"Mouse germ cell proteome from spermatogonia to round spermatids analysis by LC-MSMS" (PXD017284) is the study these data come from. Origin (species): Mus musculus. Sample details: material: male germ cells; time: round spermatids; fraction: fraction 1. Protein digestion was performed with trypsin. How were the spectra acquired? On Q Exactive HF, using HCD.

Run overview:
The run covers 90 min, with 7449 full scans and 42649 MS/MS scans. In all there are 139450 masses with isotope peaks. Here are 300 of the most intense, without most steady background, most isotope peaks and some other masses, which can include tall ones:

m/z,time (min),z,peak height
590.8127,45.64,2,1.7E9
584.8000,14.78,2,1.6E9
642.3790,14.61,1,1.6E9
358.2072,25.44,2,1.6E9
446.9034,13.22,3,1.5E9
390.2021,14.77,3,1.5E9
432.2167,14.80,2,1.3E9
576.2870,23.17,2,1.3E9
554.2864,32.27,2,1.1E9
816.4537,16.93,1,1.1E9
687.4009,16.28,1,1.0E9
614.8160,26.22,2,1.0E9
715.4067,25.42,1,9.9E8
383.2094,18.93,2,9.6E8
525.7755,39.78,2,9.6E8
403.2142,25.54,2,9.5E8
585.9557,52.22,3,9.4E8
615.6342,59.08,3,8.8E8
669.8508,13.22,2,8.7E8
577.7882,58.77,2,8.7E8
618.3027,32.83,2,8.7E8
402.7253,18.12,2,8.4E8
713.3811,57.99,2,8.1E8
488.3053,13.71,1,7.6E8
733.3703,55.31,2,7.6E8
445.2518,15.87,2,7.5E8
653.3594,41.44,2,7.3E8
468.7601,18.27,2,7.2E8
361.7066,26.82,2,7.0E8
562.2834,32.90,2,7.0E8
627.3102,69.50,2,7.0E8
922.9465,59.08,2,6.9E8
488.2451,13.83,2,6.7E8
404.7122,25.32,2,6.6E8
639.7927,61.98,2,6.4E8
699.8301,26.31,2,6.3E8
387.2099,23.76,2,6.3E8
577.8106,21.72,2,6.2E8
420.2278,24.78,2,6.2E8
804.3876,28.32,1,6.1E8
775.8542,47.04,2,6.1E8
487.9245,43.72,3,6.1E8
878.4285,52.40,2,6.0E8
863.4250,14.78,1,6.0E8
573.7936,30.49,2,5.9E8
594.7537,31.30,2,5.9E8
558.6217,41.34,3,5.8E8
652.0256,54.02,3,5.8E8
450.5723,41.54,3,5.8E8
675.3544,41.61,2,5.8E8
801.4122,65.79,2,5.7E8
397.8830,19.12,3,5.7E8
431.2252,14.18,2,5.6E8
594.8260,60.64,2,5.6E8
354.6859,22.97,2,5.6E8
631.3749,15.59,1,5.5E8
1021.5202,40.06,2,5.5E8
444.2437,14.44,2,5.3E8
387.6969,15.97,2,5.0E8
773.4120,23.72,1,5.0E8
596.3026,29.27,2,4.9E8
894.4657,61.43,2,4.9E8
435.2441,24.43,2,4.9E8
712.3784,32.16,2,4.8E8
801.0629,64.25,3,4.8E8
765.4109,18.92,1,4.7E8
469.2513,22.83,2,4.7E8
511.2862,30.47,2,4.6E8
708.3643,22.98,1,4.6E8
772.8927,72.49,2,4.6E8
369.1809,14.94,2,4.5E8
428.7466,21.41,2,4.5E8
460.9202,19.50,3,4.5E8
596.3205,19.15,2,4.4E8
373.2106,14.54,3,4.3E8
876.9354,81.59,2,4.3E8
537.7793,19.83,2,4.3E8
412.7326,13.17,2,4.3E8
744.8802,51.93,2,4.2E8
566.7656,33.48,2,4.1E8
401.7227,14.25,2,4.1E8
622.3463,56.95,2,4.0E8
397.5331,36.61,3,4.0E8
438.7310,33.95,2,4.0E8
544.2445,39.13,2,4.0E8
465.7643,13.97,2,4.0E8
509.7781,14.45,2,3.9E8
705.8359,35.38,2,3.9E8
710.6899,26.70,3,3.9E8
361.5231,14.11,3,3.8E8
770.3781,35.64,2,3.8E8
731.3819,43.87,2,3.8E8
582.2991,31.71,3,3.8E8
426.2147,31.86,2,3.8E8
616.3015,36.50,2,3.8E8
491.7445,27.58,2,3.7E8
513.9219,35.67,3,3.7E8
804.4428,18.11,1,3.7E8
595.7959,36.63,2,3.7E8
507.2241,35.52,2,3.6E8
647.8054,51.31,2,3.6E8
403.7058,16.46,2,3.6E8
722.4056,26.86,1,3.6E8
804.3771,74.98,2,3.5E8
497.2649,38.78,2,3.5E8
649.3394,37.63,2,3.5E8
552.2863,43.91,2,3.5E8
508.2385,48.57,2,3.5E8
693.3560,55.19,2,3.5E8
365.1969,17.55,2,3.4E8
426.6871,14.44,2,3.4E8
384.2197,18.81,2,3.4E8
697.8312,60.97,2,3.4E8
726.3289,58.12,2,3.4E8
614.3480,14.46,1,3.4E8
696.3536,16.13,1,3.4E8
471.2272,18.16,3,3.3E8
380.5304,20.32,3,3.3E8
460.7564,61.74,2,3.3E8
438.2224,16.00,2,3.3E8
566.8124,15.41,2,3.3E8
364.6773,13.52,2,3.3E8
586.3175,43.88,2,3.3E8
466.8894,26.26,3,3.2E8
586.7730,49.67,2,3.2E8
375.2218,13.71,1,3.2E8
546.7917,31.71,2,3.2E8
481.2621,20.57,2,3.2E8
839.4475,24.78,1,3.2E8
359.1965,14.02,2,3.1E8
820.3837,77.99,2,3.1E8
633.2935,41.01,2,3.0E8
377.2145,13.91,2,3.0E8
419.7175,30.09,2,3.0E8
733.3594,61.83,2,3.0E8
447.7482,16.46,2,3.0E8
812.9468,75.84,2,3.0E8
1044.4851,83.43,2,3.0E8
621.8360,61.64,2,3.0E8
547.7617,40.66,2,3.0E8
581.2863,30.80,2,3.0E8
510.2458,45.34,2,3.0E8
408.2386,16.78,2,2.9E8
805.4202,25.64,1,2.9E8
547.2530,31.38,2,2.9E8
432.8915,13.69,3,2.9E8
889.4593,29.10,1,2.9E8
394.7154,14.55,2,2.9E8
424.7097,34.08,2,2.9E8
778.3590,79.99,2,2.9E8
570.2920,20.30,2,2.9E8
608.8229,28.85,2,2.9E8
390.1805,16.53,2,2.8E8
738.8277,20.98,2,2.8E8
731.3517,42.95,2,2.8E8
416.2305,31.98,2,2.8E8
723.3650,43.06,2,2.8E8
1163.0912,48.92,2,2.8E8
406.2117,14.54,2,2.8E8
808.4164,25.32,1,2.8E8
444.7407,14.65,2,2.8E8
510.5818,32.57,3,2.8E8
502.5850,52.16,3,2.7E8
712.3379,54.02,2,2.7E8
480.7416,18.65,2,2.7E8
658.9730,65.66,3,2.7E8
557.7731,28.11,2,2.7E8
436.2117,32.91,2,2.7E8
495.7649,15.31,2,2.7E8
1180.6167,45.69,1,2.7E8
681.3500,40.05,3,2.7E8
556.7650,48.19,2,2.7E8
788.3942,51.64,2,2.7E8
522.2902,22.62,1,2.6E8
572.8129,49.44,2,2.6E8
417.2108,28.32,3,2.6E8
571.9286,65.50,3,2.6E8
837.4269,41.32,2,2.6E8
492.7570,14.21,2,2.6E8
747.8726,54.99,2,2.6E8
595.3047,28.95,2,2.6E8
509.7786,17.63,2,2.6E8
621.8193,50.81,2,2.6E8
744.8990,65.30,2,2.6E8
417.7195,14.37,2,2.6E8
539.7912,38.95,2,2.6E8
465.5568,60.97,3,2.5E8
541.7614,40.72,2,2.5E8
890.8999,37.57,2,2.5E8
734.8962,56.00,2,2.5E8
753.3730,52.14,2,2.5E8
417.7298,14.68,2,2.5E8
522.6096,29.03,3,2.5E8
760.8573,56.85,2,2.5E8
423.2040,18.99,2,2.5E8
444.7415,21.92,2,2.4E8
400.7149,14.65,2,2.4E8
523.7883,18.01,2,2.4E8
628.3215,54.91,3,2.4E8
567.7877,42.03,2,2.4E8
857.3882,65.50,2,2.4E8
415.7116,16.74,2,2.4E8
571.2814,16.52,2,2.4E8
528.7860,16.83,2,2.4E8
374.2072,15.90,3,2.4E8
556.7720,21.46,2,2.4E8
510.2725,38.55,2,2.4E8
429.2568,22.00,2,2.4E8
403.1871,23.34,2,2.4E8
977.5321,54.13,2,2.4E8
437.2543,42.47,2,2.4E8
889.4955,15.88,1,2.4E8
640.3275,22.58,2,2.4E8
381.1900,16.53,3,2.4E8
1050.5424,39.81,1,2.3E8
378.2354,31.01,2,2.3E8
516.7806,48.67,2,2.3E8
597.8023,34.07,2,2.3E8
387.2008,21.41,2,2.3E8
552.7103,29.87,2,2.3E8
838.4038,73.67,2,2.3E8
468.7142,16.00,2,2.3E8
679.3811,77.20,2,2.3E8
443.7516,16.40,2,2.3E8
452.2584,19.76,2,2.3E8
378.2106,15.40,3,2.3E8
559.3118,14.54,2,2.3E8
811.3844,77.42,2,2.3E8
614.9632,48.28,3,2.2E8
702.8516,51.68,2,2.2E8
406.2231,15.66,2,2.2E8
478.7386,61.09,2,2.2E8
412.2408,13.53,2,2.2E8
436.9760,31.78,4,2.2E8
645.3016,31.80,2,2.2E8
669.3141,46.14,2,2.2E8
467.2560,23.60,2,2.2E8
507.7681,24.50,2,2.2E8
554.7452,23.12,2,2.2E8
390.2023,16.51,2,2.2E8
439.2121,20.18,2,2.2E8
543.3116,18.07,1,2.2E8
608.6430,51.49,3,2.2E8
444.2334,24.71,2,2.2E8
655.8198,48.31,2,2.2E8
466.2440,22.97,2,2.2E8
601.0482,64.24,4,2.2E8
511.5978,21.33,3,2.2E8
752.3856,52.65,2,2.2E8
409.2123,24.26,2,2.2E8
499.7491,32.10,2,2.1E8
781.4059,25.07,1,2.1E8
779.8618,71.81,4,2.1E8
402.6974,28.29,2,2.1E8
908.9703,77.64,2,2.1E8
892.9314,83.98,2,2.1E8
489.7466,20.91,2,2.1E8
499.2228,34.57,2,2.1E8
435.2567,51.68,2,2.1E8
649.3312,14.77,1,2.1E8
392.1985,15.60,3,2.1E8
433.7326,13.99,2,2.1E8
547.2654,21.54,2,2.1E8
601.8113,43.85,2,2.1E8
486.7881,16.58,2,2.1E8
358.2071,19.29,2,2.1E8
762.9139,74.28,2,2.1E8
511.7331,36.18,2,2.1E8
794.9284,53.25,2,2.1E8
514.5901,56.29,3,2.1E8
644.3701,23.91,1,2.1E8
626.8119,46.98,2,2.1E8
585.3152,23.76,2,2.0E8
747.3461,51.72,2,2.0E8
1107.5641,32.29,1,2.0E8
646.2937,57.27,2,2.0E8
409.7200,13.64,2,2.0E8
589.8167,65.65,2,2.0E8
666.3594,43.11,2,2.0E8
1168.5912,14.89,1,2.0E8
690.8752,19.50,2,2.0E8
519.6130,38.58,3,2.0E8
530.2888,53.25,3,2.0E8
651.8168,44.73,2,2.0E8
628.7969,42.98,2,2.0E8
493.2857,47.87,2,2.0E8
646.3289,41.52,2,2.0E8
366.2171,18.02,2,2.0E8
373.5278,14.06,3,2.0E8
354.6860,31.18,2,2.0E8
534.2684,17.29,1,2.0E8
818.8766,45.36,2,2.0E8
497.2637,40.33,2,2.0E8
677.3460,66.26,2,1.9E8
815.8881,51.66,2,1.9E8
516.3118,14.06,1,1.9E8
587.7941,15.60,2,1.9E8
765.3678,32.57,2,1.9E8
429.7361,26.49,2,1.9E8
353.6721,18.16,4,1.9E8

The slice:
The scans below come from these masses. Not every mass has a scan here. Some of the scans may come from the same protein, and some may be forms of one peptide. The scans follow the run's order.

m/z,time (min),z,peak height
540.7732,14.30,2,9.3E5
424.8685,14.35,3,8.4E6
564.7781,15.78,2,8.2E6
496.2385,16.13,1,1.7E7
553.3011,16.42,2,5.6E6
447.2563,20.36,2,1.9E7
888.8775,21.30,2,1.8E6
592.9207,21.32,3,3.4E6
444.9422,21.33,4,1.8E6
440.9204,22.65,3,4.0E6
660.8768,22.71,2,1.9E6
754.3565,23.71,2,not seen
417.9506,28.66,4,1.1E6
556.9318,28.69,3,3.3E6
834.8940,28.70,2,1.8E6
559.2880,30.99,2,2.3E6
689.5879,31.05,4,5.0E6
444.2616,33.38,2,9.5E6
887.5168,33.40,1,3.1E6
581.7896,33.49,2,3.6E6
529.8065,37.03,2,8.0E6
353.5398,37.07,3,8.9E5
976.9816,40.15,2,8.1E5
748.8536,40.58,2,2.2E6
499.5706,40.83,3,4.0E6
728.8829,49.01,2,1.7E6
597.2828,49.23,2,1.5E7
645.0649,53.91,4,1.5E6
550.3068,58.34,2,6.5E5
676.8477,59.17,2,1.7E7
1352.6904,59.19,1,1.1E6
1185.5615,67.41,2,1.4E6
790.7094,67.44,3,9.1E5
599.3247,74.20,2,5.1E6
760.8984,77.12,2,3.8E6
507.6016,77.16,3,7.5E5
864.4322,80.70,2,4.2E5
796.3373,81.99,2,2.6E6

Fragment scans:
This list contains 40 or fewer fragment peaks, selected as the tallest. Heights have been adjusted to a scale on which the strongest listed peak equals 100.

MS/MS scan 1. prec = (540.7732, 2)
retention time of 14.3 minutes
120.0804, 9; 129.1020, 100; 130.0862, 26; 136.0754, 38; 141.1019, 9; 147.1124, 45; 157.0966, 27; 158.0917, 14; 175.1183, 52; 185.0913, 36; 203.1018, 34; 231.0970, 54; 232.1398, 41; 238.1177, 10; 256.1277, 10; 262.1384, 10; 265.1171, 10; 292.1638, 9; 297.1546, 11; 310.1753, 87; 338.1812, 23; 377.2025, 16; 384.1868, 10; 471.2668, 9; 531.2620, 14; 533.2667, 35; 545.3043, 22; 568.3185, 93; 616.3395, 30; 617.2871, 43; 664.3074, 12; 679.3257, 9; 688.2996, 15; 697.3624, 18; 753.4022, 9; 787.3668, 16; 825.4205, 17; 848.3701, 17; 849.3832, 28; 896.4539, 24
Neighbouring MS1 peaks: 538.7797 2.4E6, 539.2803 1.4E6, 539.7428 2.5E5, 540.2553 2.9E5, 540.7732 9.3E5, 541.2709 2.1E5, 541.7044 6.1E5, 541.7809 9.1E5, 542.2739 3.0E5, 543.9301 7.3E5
Hits:
  SPAQEPPQAR - 99%
From: Nonsense-mediated mRNA decay factor SMG5 (Smg5, Q6ZPY2)
Peak annotations: 175.12 y(1), 471.27 y(4), 568.32 y(5), 697.36 y(6), 825.42 y(7), 896.45 y(8), 185.09 b(2), 256.13 b(3), 384.19 b(4), 158.09 y(1)-NH3, 238.12 b(3)-H2O, 157.10 a(2), 297.15 int(PAQ)

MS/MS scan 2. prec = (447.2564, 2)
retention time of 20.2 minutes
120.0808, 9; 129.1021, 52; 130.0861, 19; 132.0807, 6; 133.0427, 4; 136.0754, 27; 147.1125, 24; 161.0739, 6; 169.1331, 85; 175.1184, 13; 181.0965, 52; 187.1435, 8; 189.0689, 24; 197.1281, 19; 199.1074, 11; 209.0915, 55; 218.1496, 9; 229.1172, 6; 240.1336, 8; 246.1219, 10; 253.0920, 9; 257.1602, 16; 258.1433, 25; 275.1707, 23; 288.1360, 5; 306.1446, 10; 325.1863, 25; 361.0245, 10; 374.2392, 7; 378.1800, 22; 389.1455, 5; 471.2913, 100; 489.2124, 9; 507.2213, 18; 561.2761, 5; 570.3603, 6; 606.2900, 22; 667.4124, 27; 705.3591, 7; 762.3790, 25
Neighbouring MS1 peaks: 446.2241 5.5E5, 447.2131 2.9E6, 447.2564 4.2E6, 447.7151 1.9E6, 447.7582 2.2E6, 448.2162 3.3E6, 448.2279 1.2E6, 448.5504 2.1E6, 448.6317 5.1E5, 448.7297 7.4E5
Hits:
  EPPVPVQK - 99%
From: Dickkopf-like protein 1 (Dkkl1, Q9QZL9)
Peak annotations: 147.11 y(1), 275.17 y(2), 374.24 y(3), 471.29 y(4), 570.36 y(5), 667.41 y(6), 129.10 y(1)-H2O, 130.09 y(1)-NH3, 257.16 y(2)-H2O, 258.14 y(2)-NH3, 209.09 b(2)-H2O, 306.14 b(3)-H2O, 199.11 a(2), 325.19 int(PVQ)

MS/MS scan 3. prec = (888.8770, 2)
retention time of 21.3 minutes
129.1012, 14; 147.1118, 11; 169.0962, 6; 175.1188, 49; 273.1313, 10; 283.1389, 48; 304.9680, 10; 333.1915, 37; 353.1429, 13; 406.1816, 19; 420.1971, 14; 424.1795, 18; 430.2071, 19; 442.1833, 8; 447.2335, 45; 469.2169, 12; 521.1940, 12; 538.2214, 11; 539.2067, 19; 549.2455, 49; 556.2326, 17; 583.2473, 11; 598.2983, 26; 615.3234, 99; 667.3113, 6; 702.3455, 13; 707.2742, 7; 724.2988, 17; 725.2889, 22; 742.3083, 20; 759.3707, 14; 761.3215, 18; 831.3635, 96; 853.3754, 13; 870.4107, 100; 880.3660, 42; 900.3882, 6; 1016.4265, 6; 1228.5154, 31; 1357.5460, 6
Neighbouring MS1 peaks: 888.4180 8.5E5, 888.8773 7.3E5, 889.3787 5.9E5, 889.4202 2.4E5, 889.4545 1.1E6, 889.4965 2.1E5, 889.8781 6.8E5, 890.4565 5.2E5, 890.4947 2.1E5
Hits:
  DGVC[+57.0215]YHQRPDENMR - 90%
From: Transmembrane protein 190 (Tmem190, Q9D2E9)
Peak annotations: 175.12 y(1), 420.20 y(3), 549.25 y(4), 761.32 y(6), 831.36 y(13)^2, 1016.43 b(8), 1228.52 b(10), 1357.55 b(11), 900.39 y(7)-NH3, 880.37 prec-NH3^2

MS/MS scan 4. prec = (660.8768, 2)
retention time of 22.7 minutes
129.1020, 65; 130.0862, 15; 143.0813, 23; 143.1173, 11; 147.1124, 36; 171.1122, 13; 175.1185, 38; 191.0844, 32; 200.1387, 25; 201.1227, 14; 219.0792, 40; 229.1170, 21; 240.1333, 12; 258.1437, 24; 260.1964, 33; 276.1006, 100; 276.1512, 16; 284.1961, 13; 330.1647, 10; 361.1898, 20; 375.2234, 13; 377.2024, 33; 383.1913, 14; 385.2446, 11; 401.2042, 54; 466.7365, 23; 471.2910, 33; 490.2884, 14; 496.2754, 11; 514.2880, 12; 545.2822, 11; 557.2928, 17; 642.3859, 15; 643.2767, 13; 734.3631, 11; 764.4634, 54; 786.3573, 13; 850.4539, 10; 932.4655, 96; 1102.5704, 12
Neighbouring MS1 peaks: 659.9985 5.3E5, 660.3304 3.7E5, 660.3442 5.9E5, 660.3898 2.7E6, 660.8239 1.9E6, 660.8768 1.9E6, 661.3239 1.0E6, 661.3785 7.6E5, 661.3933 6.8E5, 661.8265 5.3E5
Hits:
  VEAKEPPVPVQK - 90%
From: Dickkopf-like protein 1 (Dkkl1, Q9QZL9)
Peak annotations: 147.11 y(1), 471.29 y(4), 764.46 y(7), 229.12 b(2), 557.29 b(5), 129.10 y(1)-H2O, 130.09 y(1)-NH3, 258.14 y(2)-NH3, 734.36 b(7)-NH3, 201.12 a(2)

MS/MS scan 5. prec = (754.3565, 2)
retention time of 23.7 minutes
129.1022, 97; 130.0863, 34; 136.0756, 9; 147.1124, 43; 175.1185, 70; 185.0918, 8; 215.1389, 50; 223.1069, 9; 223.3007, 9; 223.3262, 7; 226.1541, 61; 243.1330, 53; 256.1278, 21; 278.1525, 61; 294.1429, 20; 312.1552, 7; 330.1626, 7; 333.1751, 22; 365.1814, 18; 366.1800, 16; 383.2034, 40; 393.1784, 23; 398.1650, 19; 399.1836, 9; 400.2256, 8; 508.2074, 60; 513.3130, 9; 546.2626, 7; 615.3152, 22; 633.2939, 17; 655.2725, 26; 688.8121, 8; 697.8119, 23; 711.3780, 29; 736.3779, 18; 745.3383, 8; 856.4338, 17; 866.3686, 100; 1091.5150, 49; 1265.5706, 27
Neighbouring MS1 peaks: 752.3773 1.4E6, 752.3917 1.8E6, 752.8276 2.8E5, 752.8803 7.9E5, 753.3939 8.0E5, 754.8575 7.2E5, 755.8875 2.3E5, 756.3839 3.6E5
Hits:
  IESSPKPFC[+57.0215]EGEK - 99%
From: Small RNA 2'-O-methyltransferase (Henmt1, Q8CAE2)
Peak annotations: 147.11 y(1), 333.18 y(3), 866.37 y(7), 1091.52 y(9), 546.26 y(9)^2, 1265.57 y(11), 633.29 y(11)^2, 697.81 y(12)^2, 243.13 b(2), 330.16 b(3), 129.10 y(1)-H2O, 130.09 y(1)-NH3, 688.81 y(12)-H2O^2, 312.16 b(3)-H2O, 399.18 b(4)-H2O, 215.14 a(2)

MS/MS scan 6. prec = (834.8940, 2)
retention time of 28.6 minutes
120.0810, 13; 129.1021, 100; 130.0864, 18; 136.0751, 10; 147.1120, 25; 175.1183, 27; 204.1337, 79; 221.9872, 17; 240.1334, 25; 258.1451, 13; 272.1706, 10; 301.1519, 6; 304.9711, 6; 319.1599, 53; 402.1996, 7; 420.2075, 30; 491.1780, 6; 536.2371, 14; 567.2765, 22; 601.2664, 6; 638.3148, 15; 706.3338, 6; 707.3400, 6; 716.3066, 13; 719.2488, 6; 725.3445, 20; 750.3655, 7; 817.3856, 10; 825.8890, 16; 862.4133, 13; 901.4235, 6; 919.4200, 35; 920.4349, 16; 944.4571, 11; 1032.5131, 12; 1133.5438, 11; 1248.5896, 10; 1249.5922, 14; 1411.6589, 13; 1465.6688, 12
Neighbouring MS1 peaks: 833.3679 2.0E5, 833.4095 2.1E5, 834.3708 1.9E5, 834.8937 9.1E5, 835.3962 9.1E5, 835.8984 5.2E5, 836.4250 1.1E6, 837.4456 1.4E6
Hits:
  KEYDTIGHSAFTN[+0.9840]GK - 99%
From: DnaJ homolog subfamily B member 9 (Dnajb9, Q9QYI6)
Peak annotations: 147.11 y(1), 204.13 y(2), 319.16 y(3), 420.21 y(4), 567.28 y(5), 638.31 y(6), 725.34 y(7), 862.41 y(8), 919.42 y(9), 1032.51 y(10), 1133.54 y(11), 1248.59 y(12), 1411.66 y(13), 706.33 y(13)^2, 258.15 b(2), 536.24 b(4), 750.37 b(6), 944.46 b(8), 1249.59 b(11), 1465.67 b(13), 129.10 y(1)-H2O, 130.09 y(1)-NH3, 301.15 y(3)-H2O, 402.20 y(4)-H2O, 707.34 y(7)-H2O, 901.42 y(9)-H2O, 240.13 b(2)-H2O, 825.89 prec-H2O^2, 120.08 Imm-F, 136.08 Imm-Y

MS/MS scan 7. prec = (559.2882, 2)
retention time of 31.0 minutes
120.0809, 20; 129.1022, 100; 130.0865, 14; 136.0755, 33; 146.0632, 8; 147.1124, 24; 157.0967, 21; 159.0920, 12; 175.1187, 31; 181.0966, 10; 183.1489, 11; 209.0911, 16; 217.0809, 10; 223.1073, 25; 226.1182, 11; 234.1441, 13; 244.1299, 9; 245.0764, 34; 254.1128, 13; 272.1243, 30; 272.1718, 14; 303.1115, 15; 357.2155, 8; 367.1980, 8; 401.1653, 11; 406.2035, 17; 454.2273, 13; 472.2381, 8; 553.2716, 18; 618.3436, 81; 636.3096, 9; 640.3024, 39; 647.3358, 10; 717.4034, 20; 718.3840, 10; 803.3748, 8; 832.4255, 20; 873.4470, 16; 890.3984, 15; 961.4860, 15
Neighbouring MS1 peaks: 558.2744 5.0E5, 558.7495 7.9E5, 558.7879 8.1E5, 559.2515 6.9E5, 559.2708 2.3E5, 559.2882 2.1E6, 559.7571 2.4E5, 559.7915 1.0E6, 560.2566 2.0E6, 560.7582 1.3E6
Hits:
  GVDEVPSSISK - 99%
From: Snf2-related CREBBP activator protein (Srcap, A0A087WQ44)
Peak annotations: 147.11 y(1), 234.14 y(2), 618.34 y(6), 961.49 y(9), 157.10 b(2), 272.12 b(3), 401.17 b(4), 130.09 y(1)-NH3, 472.24 y(9)-H2O^2, 254.11 b(3)-H2O, 129.10 a(2), 244.13 a(3), 217.08 int(DE-CO), 245.08 int(DE)

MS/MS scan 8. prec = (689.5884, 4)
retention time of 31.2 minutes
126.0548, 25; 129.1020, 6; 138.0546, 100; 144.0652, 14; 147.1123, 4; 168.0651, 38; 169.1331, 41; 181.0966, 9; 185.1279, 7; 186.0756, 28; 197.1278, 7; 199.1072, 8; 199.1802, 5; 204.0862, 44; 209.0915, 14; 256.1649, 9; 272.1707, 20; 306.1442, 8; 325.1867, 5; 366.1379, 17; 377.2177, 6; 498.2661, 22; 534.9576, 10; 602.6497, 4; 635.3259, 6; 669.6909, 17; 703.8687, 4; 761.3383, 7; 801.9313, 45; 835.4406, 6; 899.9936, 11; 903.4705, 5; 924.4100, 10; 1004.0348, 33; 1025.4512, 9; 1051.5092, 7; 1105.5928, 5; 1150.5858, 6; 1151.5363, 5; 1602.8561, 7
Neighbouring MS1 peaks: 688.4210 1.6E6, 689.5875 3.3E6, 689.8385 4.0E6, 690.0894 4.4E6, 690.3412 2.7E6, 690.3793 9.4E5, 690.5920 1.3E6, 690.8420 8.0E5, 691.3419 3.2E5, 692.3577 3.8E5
Hits: unassigned

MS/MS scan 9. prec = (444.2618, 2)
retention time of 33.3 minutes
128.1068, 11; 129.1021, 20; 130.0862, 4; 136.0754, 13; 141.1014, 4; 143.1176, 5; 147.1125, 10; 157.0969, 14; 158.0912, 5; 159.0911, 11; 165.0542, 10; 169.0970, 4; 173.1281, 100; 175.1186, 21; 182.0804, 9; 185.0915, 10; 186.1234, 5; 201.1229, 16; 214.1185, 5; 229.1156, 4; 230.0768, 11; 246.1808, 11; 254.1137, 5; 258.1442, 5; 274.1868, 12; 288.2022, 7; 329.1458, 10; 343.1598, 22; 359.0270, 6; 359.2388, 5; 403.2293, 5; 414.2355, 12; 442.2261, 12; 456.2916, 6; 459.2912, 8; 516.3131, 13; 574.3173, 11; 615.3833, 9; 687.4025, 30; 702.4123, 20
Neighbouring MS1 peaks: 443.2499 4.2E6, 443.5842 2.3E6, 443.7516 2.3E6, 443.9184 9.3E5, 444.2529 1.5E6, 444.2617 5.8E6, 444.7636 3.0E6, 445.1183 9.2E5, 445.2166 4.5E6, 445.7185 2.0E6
Hits:
  TVIDNVVK - 99%
From: RNA helicase (Ddx43, D3Z6P9)
Peak annotations: 147.11 y(1), 246.18 y(2), 459.29 y(4), 574.32 y(5), 687.40 y(6), 201.12 b(2), 129.10 y(1)-H2O, 130.09 y(1)-NH3, 173.13 a(2), 329.15 int(DNV), 343.16 int(IDN), 442.23 int(VIDN)

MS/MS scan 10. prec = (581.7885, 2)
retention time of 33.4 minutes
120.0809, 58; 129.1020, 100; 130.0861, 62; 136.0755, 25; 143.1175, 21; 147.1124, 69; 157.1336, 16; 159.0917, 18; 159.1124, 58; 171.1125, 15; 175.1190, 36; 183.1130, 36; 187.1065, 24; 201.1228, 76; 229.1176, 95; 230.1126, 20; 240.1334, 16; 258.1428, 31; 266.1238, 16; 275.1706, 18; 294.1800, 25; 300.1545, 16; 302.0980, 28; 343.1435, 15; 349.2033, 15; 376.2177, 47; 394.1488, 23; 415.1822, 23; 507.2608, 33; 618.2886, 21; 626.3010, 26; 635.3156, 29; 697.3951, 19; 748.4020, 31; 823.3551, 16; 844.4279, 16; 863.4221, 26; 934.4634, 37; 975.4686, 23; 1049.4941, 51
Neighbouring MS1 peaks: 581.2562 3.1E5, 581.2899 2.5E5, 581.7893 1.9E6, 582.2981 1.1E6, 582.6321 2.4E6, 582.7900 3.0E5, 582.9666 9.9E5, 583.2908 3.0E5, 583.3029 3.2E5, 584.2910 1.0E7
Hits:
  IDADIQMTQK - 99%
From: Rab-like protein 2A (Rabl2, E9Q9D5)
Peak annotations: 147.11 y(1), 275.17 y(2), 376.22 y(3), 507.26 y(4), 635.32 y(5), 748.40 y(6), 863.42 y(7), 934.46 y(8), 1049.49 y(9), 229.12 b(2), 300.15 b(3), 415.18 b(4), 129.10 y(1)-H2O, 130.09 y(1)-NH3, 258.14 y(2)-NH3, 618.29 y(5)-NH3, 201.12 a(2), 230.11 int(TQ), 302.10 int(DAD)

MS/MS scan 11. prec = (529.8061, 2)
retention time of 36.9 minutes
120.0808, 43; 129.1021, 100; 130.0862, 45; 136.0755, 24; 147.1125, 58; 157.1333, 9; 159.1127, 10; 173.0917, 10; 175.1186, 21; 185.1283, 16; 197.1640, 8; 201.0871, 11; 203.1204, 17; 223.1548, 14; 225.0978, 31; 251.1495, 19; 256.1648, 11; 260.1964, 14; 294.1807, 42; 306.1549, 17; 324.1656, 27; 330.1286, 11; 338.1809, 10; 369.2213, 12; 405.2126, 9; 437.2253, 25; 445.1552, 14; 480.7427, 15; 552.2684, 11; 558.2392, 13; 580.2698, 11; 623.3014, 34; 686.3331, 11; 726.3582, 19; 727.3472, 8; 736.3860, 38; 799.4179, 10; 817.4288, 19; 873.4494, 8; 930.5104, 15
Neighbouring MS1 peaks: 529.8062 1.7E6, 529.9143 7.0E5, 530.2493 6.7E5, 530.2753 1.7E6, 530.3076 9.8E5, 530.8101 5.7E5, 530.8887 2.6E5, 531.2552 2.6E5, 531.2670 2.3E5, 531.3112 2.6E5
Hits:
  KLDEEALLK - 99%
From: U4/U6.U5 tri-snRNP-associated protein 1 (Sart1, Q9Z315)
Peak annotations: 147.11 y(1), 260.20 y(2), 817.43 y(7), 930.51 y(8), 686.33 b(6), 799.42 b(7), 129.10 y(1)-H2O, 130.09 y(1)-NH3, 330.13 int(EEA), 445.16 int(DEEA)

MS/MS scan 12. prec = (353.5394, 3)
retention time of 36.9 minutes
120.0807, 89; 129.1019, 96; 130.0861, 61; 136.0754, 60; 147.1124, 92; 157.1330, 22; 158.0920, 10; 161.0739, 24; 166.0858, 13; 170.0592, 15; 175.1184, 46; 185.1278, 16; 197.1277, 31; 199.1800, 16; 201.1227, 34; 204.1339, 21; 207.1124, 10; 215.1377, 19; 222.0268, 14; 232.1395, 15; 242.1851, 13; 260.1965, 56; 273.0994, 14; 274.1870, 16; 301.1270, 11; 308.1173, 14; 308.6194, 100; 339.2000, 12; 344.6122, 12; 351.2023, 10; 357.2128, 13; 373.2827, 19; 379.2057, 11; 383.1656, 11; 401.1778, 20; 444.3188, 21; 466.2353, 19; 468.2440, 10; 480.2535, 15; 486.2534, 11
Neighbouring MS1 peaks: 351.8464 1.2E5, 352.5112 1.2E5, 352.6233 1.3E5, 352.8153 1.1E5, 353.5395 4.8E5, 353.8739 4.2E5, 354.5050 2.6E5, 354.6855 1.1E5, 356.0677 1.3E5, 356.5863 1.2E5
Hits:
  KLDEEALLK - 99%
From: U4/U6.U5 tri-snRNP-associated protein 1 (Sart1, Q9Z315)
Peak annotations: 147.11 y(1), 260.20 y(2), 373.28 y(3), 444.32 y(4), 242.19 b(2), 357.21 b(3), 486.25 b(4), 129.10 y(1)-H2O, 130.09 y(1)-NH3, 339.20 b(3)-H2O, 468.24 b(4)-H2O

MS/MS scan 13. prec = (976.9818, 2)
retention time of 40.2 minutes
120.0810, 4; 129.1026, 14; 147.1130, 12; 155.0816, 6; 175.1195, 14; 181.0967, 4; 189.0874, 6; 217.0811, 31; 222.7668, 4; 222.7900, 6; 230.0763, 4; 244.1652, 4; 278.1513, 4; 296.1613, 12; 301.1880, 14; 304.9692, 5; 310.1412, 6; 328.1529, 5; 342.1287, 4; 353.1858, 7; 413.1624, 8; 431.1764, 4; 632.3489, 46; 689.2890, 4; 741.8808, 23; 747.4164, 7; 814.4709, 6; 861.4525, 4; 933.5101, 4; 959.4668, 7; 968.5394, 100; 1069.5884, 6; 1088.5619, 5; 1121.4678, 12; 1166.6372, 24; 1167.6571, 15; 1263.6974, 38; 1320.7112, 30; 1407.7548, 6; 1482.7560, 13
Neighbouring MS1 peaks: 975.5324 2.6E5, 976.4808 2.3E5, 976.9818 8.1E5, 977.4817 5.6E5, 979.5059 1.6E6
Hits:
  SEVDGGSGPPTPGPTTTLGPK with an M+1 precursor - 99%
From: Snf2-related CREBBP activator protein (Srcap, A0A087WQ44)
Peak annotations: 147.11 y(1), 244.17 y(2), 301.19 y(3), 814.47 y(8), 968.54 y(10), 1069.59 y(11), 1166.64 y(12), 1263.70 y(13), 632.35 y(13)^2, 1320.71 y(14), 1407.75 y(15), 217.08 b(2), 431.18 b(4), 129.10 y(1)-H2O, 413.16 b(4)-H2O, 189.09 a(2), 155.08 int(GP), 230.08 int(DGG), 278.15 int(PPT-H2O), 296.16 int(PPT)

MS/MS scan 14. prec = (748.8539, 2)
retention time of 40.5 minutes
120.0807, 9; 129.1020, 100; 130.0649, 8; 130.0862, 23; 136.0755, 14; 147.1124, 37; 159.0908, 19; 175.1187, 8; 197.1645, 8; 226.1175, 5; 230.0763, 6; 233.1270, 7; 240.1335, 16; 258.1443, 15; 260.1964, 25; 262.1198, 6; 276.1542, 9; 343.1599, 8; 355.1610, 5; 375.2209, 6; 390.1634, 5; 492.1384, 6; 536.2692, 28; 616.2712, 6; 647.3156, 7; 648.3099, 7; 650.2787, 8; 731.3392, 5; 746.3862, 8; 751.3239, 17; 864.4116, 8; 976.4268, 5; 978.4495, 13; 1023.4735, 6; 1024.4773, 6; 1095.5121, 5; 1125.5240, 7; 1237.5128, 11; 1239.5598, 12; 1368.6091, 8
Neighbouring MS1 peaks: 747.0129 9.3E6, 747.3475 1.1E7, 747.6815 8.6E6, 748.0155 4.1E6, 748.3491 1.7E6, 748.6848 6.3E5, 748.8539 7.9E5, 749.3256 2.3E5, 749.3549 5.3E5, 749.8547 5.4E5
Hits:
  KENFNITC[+57.0215]DDLK - 99%
From: RNA helicase (Ddx43, D3Z6P9)
Peak annotations: 147.11 y(1), 260.20 y(2), 375.22 y(3), 650.28 y(5), 751.32 y(6), 864.41 y(7), 978.45 y(8), 1125.52 y(9), 1239.56 y(10), 1368.61 y(11), 258.14 b(2), 746.39 b(6), 1237.51 b(10), 129.10 y(1)-H2O, 130.09 y(1)-NH3, 240.13 b(2)-H2O, 355.16 b(3)-NH3, 616.27 b(5)-NH3, 262.12 int(NF), 492.14 int(TC[+57.0215]DD), 120.08 Imm-F

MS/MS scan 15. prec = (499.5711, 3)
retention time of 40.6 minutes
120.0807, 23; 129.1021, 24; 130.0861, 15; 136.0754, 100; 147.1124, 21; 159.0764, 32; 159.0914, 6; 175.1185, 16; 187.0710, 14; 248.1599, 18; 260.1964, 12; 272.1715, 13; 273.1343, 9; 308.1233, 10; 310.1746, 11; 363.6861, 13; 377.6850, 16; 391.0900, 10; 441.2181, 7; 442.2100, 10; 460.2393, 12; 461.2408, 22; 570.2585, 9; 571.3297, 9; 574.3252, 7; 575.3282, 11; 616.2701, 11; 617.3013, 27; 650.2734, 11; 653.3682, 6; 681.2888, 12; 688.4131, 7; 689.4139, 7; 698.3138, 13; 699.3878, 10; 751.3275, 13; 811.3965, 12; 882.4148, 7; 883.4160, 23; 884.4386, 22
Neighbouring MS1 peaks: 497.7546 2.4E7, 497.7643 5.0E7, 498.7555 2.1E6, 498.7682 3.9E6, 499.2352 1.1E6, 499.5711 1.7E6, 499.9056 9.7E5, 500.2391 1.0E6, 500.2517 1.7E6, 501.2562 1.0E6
Same neutral mass as scan 14, in a different charge state and at about the same time. Shared peaks include that scan's y(1), y(2), y(5) and y(6).
Hits:
  KENFNITC[+57.0215]DDLK - 90%
From: RNA helicase (Ddx43, D3Z6P9)
Peak annotations: 147.11 y(1), 260.20 y(2), 650.27 y(5), 751.33 y(6), 129.10 y(1)-H2O, 130.09 y(1)-NH3, 616.27 b(5)-NH3, 120.08 Imm-F

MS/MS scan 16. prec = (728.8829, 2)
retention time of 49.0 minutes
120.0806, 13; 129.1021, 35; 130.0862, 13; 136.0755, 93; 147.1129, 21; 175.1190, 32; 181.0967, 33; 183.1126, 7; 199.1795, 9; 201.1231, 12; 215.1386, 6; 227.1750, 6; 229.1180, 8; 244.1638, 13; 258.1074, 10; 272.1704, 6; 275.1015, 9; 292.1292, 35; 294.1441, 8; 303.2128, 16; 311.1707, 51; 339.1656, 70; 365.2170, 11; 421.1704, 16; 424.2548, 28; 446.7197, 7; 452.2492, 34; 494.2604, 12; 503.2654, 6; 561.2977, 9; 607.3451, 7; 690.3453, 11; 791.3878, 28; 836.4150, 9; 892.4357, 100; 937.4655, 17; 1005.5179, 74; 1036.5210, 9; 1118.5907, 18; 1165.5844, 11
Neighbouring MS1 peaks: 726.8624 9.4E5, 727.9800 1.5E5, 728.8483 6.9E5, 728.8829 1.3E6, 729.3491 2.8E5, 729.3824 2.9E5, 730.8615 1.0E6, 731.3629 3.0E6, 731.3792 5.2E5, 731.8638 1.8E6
Hits:
  [-17.0265]-QNIIITTEEEKR - 99%
From: RNA helicase (Ddx43, D3Z6P9)
Peak annotations: 175.12 y(1), 303.21 y(2), 561.30 y(4), 690.35 y(5), 791.39 y(6), 892.44 y(7), 446.72 y(7)^2, 1005.52 y(8), 503.27 y(8)^2, 339.17 b(3), 452.25 b(4), 494.26 y(8)-H2O^2, 607.35 y(10)-H2O^2, 311.17 a(3), 424.25 a(4), 199.18 int(II-CO), 215.14 int(IT), 227.18 int(II)

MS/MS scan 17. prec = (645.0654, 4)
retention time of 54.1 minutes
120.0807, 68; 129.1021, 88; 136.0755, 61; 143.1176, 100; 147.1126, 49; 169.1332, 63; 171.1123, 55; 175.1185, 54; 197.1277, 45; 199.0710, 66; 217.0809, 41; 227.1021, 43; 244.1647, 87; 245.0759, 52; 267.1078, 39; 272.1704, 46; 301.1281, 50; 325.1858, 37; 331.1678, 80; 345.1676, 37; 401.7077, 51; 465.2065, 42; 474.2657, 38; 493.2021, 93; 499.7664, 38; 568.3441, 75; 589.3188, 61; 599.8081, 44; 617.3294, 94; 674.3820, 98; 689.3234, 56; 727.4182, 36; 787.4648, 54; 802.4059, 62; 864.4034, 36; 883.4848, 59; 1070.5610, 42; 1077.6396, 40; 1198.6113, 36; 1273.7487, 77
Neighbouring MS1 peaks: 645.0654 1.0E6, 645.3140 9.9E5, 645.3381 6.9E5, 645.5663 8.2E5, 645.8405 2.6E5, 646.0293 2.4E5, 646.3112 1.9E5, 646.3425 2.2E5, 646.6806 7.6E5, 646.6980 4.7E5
Hits:
  KPDYLPYAEDESVDDLAQQKPR - 60%
From: U4/U6.U5 tri-snRNP-associated protein 1 (Sart1, Q9Z315), if the peptide is right
Peak annotations: 175.12 y(1), 272.17 y(2), 727.42 y(6), 1070.56 y(9), 617.33 b(5), 136.08 Imm-Y

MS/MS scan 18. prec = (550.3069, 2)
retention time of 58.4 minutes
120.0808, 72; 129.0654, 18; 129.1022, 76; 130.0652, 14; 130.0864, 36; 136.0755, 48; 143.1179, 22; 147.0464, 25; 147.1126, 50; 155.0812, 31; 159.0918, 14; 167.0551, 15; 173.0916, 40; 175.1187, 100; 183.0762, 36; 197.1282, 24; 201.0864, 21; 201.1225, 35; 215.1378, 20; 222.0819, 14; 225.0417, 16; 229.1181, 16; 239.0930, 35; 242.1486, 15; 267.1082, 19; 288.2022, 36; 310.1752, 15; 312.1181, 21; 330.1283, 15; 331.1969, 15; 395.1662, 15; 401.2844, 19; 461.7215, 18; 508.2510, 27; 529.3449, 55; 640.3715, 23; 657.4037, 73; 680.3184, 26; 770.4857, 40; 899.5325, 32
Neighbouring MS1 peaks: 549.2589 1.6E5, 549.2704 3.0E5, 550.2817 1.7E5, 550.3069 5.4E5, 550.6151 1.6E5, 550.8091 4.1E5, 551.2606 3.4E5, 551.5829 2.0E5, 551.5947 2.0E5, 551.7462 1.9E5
Hits:
  EAELQQLLR - 99%
From: Trichoplein keratin filament-binding protein (Tchp, Q3TVW5)
Peak annotations: 175.12 y(1), 288.20 y(2), 401.28 y(3), 529.34 y(4), 657.40 y(5), 770.49 y(6), 899.53 y(7), 201.09 b(2), 330.13 b(3), 640.37 y(5)-NH3, 183.08 b(2)-H2O, 312.12 b(3)-H2O, 173.09 a(2), 242.15 int(LQ)

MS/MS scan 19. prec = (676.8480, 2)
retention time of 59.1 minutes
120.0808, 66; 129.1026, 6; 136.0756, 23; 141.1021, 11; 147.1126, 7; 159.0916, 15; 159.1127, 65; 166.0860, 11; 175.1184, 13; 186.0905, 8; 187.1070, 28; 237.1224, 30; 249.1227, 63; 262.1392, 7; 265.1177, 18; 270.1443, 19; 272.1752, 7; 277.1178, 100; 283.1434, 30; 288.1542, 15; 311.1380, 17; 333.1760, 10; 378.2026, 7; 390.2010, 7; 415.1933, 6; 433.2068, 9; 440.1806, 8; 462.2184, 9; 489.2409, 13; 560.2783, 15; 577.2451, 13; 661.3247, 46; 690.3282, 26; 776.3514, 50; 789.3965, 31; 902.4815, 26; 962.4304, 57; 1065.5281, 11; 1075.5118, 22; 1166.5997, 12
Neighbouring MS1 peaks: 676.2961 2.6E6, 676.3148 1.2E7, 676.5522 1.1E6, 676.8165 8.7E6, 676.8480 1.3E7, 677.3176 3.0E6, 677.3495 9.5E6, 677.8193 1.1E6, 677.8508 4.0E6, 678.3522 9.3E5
Hits:
  SVTYLVLDEADK - 99%
From: RNA helicase (Ddx43, D3Z6P9)
Peak annotations: 147.11 y(1), 262.14 y(2), 333.18 y(3), 462.22 y(4), 577.25 y(5), 690.33 y(6), 789.40 y(7), 902.48 y(8), 1166.60 y(10), 187.11 b(2), 288.15 b(3), 129.10 y(1)-H2O, 270.14 b(3)-H2O, 433.21 b(4)-H2O, 159.11 a(2), 378.20 int(TYL), 136.08 Imm-Y
Apparently also in the isolation window: FEIWDTAGQER, 2+, precursor 676.31. Ions: 175.12 y(1), 277.12 b(2), 390.20 b(3), 489.24 y(4), 560.28 y(5), 661.32 y(6), 776.35 y(7), 962.43 y(8), 1075.51 y(9)

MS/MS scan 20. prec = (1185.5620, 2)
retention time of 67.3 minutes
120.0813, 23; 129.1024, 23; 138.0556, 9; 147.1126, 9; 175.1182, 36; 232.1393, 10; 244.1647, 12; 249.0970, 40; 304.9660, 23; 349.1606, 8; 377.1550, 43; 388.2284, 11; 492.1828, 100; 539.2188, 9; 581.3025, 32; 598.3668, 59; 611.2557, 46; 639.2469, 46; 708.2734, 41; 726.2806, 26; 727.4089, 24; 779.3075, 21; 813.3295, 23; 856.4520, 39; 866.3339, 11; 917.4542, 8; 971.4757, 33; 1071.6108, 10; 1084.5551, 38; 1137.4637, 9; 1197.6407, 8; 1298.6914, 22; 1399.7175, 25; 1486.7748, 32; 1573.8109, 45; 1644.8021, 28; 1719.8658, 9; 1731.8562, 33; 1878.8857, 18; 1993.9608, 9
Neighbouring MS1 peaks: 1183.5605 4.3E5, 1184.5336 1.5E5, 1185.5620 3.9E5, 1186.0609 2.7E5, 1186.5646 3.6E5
Hits:
  [-17.0265]-QHQDFSASSTTILDEEPIVNR - 99%
From: U4/U6.U5 tri-snRNP-associated protein 1 (Sart1, Q9Z315)
Peak annotations: 175.12 y(1), 388.23 y(3), 598.37 y(5), 727.41 y(6), 856.45 y(7), 971.48 y(8), 1084.56 y(9), 1197.64 y(10), 1298.69 y(11), 1399.72 y(12), 1486.77 y(13), 1573.81 y(14), 1731.86 y(16), 1993.96 y(18), 249.10 b(2), 377.16 b(3), 492.18 b(4), 639.25 b(5), 726.28 b(6), 708.27 b(6)-H2O, 779.31 b(7)-H2O, 866.33 b(8)-H2O, 349.16 a(3), 611.26 a(5), 120.08 Imm-F

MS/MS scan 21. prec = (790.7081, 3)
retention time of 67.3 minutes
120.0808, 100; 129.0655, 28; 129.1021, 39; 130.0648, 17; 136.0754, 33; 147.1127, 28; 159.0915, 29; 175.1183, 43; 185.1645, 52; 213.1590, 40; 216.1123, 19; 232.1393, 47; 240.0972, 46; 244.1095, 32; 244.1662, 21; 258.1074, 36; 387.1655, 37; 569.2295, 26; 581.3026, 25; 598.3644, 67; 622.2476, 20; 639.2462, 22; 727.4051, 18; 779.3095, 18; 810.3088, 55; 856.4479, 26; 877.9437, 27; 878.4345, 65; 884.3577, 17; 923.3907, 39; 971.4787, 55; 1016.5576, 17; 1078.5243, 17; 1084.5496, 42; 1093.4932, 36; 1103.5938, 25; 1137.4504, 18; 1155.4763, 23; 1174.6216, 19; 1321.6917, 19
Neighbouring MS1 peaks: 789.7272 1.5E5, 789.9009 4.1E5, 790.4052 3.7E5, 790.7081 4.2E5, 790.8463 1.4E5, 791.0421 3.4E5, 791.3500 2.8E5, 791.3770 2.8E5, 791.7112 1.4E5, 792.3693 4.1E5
The same neutral mass as scan 20, at another charge and at about the same time. Shared peaks include scan 20's b(5), y(1), y(5), y(6), y(7), y(8) and y(9).
Hits:
  [-17.0265]-QHQDFSASSTTILDEEPIVNR - 90%
From: U4/U6.U5 tri-snRNP-associated protein 1 (Sart1, Q9Z315)
Peak annotations: 175.12 y(1), 598.36 y(5), 727.41 y(6), 856.45 y(7), 971.48 y(8), 1084.55 y(9), 639.25 b(5), 884.36 b(8), 779.31 b(7)-H2O, 1155.48 b(11)-H2O, 120.08 Imm-F
Apparently also in the isolation window: GWDQGLLGMC[+57.0215]EGEK, 2+, precursor 790.34. Ions: 147.11 y(1), 622.25 y(5), 810.31 y(7), 923.39 y(8), 1093.49 y(10)

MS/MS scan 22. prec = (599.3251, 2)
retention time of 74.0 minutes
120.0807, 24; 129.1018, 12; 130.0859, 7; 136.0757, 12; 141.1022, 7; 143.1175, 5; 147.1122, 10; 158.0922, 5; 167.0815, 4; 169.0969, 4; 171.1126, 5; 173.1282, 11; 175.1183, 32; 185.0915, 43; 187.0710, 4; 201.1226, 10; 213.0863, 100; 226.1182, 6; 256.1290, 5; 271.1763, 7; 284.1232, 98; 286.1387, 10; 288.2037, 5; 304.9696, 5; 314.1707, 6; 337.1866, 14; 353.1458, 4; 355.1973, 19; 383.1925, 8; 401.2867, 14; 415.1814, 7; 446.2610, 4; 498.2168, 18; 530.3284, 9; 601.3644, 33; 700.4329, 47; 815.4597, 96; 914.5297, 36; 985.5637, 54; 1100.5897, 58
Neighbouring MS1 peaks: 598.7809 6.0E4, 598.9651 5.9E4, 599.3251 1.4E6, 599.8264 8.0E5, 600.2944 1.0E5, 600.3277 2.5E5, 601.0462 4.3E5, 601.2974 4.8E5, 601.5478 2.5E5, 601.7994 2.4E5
Hits:
  PDAVDVAELLR - 99%
From: Malonyl-CoA-acyl carrier protein transacylase, mitochondrial (Mcat, Q8R3F5)
Peak annotations: 175.12 y(1), 288.20 y(2), 401.29 y(3), 530.33 y(4), 601.36 y(5), 700.43 y(6), 815.46 y(7), 914.53 y(8), 985.56 y(9), 1100.59 y(10), 213.09 b(2), 284.12 b(3), 383.19 b(4), 498.22 b(5), 158.09 y(1)-NH3, 271.18 y(2)-NH3, 185.09 a(2), 256.13 a(3), 355.20 a(4), 143.12 int(AV-CO), 171.11 int(AV), 187.07 int(DA), 286.14 int(DAV), 314.17 int(VDV), 415.18 int(DVAE)

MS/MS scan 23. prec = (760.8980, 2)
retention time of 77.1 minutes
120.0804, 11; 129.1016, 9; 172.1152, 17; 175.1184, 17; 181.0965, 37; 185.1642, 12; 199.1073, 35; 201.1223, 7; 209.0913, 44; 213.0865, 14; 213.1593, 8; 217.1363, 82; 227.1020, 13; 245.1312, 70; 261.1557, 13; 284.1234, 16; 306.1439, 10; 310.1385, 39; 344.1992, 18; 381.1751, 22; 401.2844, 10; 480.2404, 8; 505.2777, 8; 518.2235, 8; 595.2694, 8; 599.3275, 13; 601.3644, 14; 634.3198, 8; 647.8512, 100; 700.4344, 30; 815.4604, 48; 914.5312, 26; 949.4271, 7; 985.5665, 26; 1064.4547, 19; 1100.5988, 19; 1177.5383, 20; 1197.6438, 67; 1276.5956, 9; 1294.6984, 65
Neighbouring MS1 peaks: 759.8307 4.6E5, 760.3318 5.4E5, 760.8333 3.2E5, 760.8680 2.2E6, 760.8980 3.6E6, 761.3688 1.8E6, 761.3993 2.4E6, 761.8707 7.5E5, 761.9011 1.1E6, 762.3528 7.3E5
Relative to scan 22, this peptide measures about 323.15 Da heavier. Shared peaks include that scan's y(1), y(3), y(5), y(6), y(7), y(8), y(9) and y(10).
Hits:
  EPPPDAVDVAELLR - 99%
From: Malonyl-CoA-acyl carrier protein transacylase, mitochondrial (Mcat, Q8R3F5)
Peak annotations: 175.12 y(1), 401.28 y(3), 601.36 y(5), 700.43 y(6), 815.46 y(7), 914.53 y(8), 985.57 y(9), 1100.60 y(10), 1197.64 y(11), 599.33 y(11)^2, 1294.70 y(12), 647.85 y(12)^2, 227.10 b(2), 209.09 b(2)-H2O, 306.14 b(3)-H2O, 518.22 b(5)-H2O, 199.11 a(2), 213.09 int(PD), 284.12 int(PDA), 310.14 int(PPD), 381.18 int(PPDA), 480.24 int(PPDAV), 595.27 int(PPDAVD)

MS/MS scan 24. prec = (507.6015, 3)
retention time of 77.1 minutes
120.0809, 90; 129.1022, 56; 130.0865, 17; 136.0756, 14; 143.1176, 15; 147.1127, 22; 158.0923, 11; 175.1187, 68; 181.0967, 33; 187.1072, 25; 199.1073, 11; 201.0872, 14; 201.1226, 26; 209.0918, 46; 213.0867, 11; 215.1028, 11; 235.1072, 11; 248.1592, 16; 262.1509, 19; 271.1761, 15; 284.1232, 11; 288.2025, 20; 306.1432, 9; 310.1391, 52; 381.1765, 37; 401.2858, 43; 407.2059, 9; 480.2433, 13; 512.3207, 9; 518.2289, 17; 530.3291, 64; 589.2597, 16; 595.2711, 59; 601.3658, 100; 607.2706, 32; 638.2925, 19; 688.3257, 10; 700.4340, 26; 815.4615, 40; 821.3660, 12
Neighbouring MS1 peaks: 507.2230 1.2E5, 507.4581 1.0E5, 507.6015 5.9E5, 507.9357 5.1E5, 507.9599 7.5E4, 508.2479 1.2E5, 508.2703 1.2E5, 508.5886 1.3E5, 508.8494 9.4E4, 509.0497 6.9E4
The same neutral mass as scan 23, in a different charge state and at about the same time. Recurring here: scan 23's y(1), y(3), y(5), y(6) and y(7).
Hits:
  EPPPDAVDVAELLR - 99%
From: Malonyl-CoA-acyl carrier protein transacylase, mitochondrial (Mcat, Q8R3F5)
Peak annotations: 175.12 y(1), 288.20 y(2), 401.29 y(3), 530.33 y(4), 601.37 y(5), 700.43 y(6), 815.46 y(7), 607.27 b(6), 821.37 b(8), 158.09 y(1)-NH3, 271.18 y(2)-NH3, 512.32 y(4)-H2O, 209.09 b(2)-H2O, 306.14 b(3)-H2O, 518.23 b(5)-H2O, 589.26 b(6)-H2O, 688.33 b(7)-H2O, 199.11 a(2), 187.11 int(VD-CO), 201.09 int(AE), 213.09 int(PD), 215.10 int(VD), 284.12 int(PDA), 310.14 int(PPD), 381.18 int(PPDA), 480.24 int(PPDAV), 595.27 int(PPDAVD)

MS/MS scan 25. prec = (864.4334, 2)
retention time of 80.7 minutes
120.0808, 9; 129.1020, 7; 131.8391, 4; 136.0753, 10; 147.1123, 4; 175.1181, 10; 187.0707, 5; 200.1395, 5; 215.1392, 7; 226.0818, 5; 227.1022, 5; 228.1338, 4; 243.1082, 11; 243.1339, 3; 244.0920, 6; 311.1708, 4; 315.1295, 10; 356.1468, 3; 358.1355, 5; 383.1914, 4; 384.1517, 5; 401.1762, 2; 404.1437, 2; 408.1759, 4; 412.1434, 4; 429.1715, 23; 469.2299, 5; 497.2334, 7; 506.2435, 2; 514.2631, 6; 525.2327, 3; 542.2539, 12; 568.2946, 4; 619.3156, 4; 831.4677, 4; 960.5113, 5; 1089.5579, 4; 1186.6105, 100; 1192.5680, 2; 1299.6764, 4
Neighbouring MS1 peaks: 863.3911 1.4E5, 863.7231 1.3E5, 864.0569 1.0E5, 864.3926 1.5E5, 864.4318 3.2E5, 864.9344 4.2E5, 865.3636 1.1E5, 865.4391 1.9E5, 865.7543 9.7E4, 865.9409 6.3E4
Hits:
  AN[+0.9840]QNIPEELVLMAER - 98%
From: RNA helicase (Ddx43, D3Z6P9)
Peak annotations: 175.12 y(1), 506.24 y(4), 619.32 y(5), 831.47 y(7), 960.51 y(8), 1089.56 y(9), 1186.61 y(10), 1299.68 y(11), 187.07 b(2), 315.13 b(3), 429.17 b(4), 542.25 b(5), 412.14 b(4)-NH3, 525.23 b(5)-NH3, 401.18 a(4), 514.26 a(5), 200.14 int(NI-CO), 215.14 int(EL-CO), 227.10 int(PE), 228.13 int(NI), 243.11 int(QN), 243.13 int(EL), 244.09 int(N[+0.9840]Q), 356.15 int(PEE), 358.14 int(N[+0.9840]QN), 469.23 int(IPEE), 568.29 int(PEELV)

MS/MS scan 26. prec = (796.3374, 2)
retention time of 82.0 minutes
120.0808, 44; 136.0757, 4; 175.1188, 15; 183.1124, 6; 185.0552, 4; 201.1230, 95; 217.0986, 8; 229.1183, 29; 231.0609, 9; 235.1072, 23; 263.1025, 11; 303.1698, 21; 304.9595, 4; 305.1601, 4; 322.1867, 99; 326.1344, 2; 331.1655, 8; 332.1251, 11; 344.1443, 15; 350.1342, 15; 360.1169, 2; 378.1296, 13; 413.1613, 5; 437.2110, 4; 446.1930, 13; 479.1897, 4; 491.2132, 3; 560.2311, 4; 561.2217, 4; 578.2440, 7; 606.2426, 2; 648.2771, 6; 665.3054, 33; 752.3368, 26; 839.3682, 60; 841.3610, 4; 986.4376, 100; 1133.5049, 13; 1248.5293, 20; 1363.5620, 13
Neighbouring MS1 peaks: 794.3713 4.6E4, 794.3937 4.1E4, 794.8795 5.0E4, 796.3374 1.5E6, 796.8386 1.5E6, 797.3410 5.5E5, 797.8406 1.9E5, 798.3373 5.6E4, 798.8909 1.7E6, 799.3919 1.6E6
Hits:
  DLDN[+0.9840]FFSSPMDFR - 99%
From: Dickkopf-like protein 1 (Dkkl1, Q9QZL9)
Peak annotations: 175.12 y(1), 322.19 y(2), 437.21 y(3), 665.31 y(5), 752.34 y(6), 839.37 y(7), 986.44 y(8), 1133.50 y(9), 1248.53 y(10), 1363.56 y(11), 229.12 b(2), 344.14 b(3), 606.24 b(5), 305.16 y(2)-NH3, 648.28 y(5)-NH3, 326.13 b(3)-H2O, 201.12 a(2), 578.24 a(5), 217.10 int(FS-H2O), 231.06 int(DN[+0.9840]), 235.11 int(FS), 263.10 int(N[+0.9840]F), 378.13 int(DN[+0.9840]F), 491.21 int(LDN[+0.9840]F), 120.08 Imm-F

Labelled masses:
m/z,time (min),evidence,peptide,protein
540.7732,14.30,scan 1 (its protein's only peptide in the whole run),SPAQEPPQAR,Smg5 (rests on one peptide)
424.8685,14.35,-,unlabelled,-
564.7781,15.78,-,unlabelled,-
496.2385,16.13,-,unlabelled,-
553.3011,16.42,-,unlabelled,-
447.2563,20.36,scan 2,EPPVPVQK,Dkkl1
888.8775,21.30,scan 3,DGVC[+57.0215]YHQRPDENMR,Tmem190
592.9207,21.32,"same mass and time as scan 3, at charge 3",DGVC[+57.0215]YHQRPDENMR,Tmem190
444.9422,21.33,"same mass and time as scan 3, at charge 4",DGVC[+57.0215]YHQRPDENMR,Tmem190
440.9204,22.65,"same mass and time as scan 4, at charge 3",VEAKEPPVPVQK,Dkkl1
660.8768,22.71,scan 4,VEAKEPPVPVQK,Dkkl1
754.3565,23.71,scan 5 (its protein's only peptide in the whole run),IESSPKPFC[+57.0215]EGEK,Henmt1 (rests on one peptide)
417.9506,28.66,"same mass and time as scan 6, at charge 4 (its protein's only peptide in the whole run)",KEYDTIGHSAFTN[+0.9840]GK,Dnajb9 (rests on one peptide)
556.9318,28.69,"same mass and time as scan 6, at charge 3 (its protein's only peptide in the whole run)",KEYDTIGHSAFTN[+0.9840]GK,Dnajb9 (rests on one peptide)
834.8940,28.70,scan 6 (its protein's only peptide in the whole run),KEYDTIGHSAFTN[+0.9840]GK,Dnajb9 (rests on one peptide)
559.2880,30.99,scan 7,GVDEVPSSISK,Srcap
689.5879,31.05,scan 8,unlabelled,-
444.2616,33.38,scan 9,TVIDNVVK,Ddx43
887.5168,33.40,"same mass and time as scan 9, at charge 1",TVIDNVVK,Ddx43
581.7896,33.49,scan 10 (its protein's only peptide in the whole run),IDADIQMTQK,Rabl2 (rests on one peptide)
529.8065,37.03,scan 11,KLDEEALLK,Sart1
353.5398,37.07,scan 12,KLDEEALLK,Sart1
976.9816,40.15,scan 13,SEVDGGSGPPTPGPTTTLGPK with an M+1 precursor,Srcap
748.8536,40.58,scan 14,KENFNITC[+57.0215]DDLK,Ddx43
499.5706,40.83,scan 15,KENFNITC[+57.0215]DDLK,Ddx43
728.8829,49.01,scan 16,[-17.0265]-QNIIITTEEEKR,Ddx43
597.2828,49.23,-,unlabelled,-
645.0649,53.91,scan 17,KPDYLPYAEDESVDDLAQQKPR (uncertain),"Sart1, if the peptide is right"
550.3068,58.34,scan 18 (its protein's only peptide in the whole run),EAELQQLLR,Tchp (rests on one peptide)
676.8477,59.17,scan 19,SVTYLVLDEADK,Ddx43
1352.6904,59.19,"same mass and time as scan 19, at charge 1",SVTYLVLDEADK,Ddx43
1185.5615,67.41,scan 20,[-17.0265]-QHQDFSASSTTILDEEPIVNR,Sart1
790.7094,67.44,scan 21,[-17.0265]-QHQDFSASSTTILDEEPIVNR,Sart1
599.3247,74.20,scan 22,PDAVDVAELLR,Mcat
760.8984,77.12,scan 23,EPPPDAVDVAELLR,Mcat
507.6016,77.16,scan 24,EPPPDAVDVAELLR,Mcat
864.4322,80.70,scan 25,AN[+0.9840]QNIPEELVLMAER,Ddx43
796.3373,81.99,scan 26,DLDN[+0.9840]FFSSPMDFR,Dkkl1

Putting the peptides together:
- Scans 2, 4 and 26: 3 peptides of Dickkopf-like protein 1 (Dkkl1, Q9QZL9). These scans cover residues 57-69 and 132-143 of its 230 residues.
- Scans 7 and 13: 2 peptides of Snf2-related CREBBP activator protein (Srcap, A0A087WQ44). These scans cover residues 573-593 and 2921-2931 of its 3271 residues.
- Scans 9, 14, 15, 16, 19 and 25: 5 peptides of RNA helicase (Ddx43, D3Z6P9). These scans cover residues 125-132, 216-227, 387-398, 461-472 and 607-621 of its 646 residues.
- Scans 11, 12, 20 and 21: 2 peptides of U4/U6.U5 tri-snRNP-associated protein 1 (Sart1, Q9Z315). These scans cover residues 622-642 and 755-763 of its 806 residues. Scan 17 may belong here too.
- Scans 22, 23 and 24: 2 peptides of Malonyl-CoA-acyl carrier protein transacylase, mitochondrial (Mcat, Q8R3F5). These scans cover residues 25-38 of its 381 residues.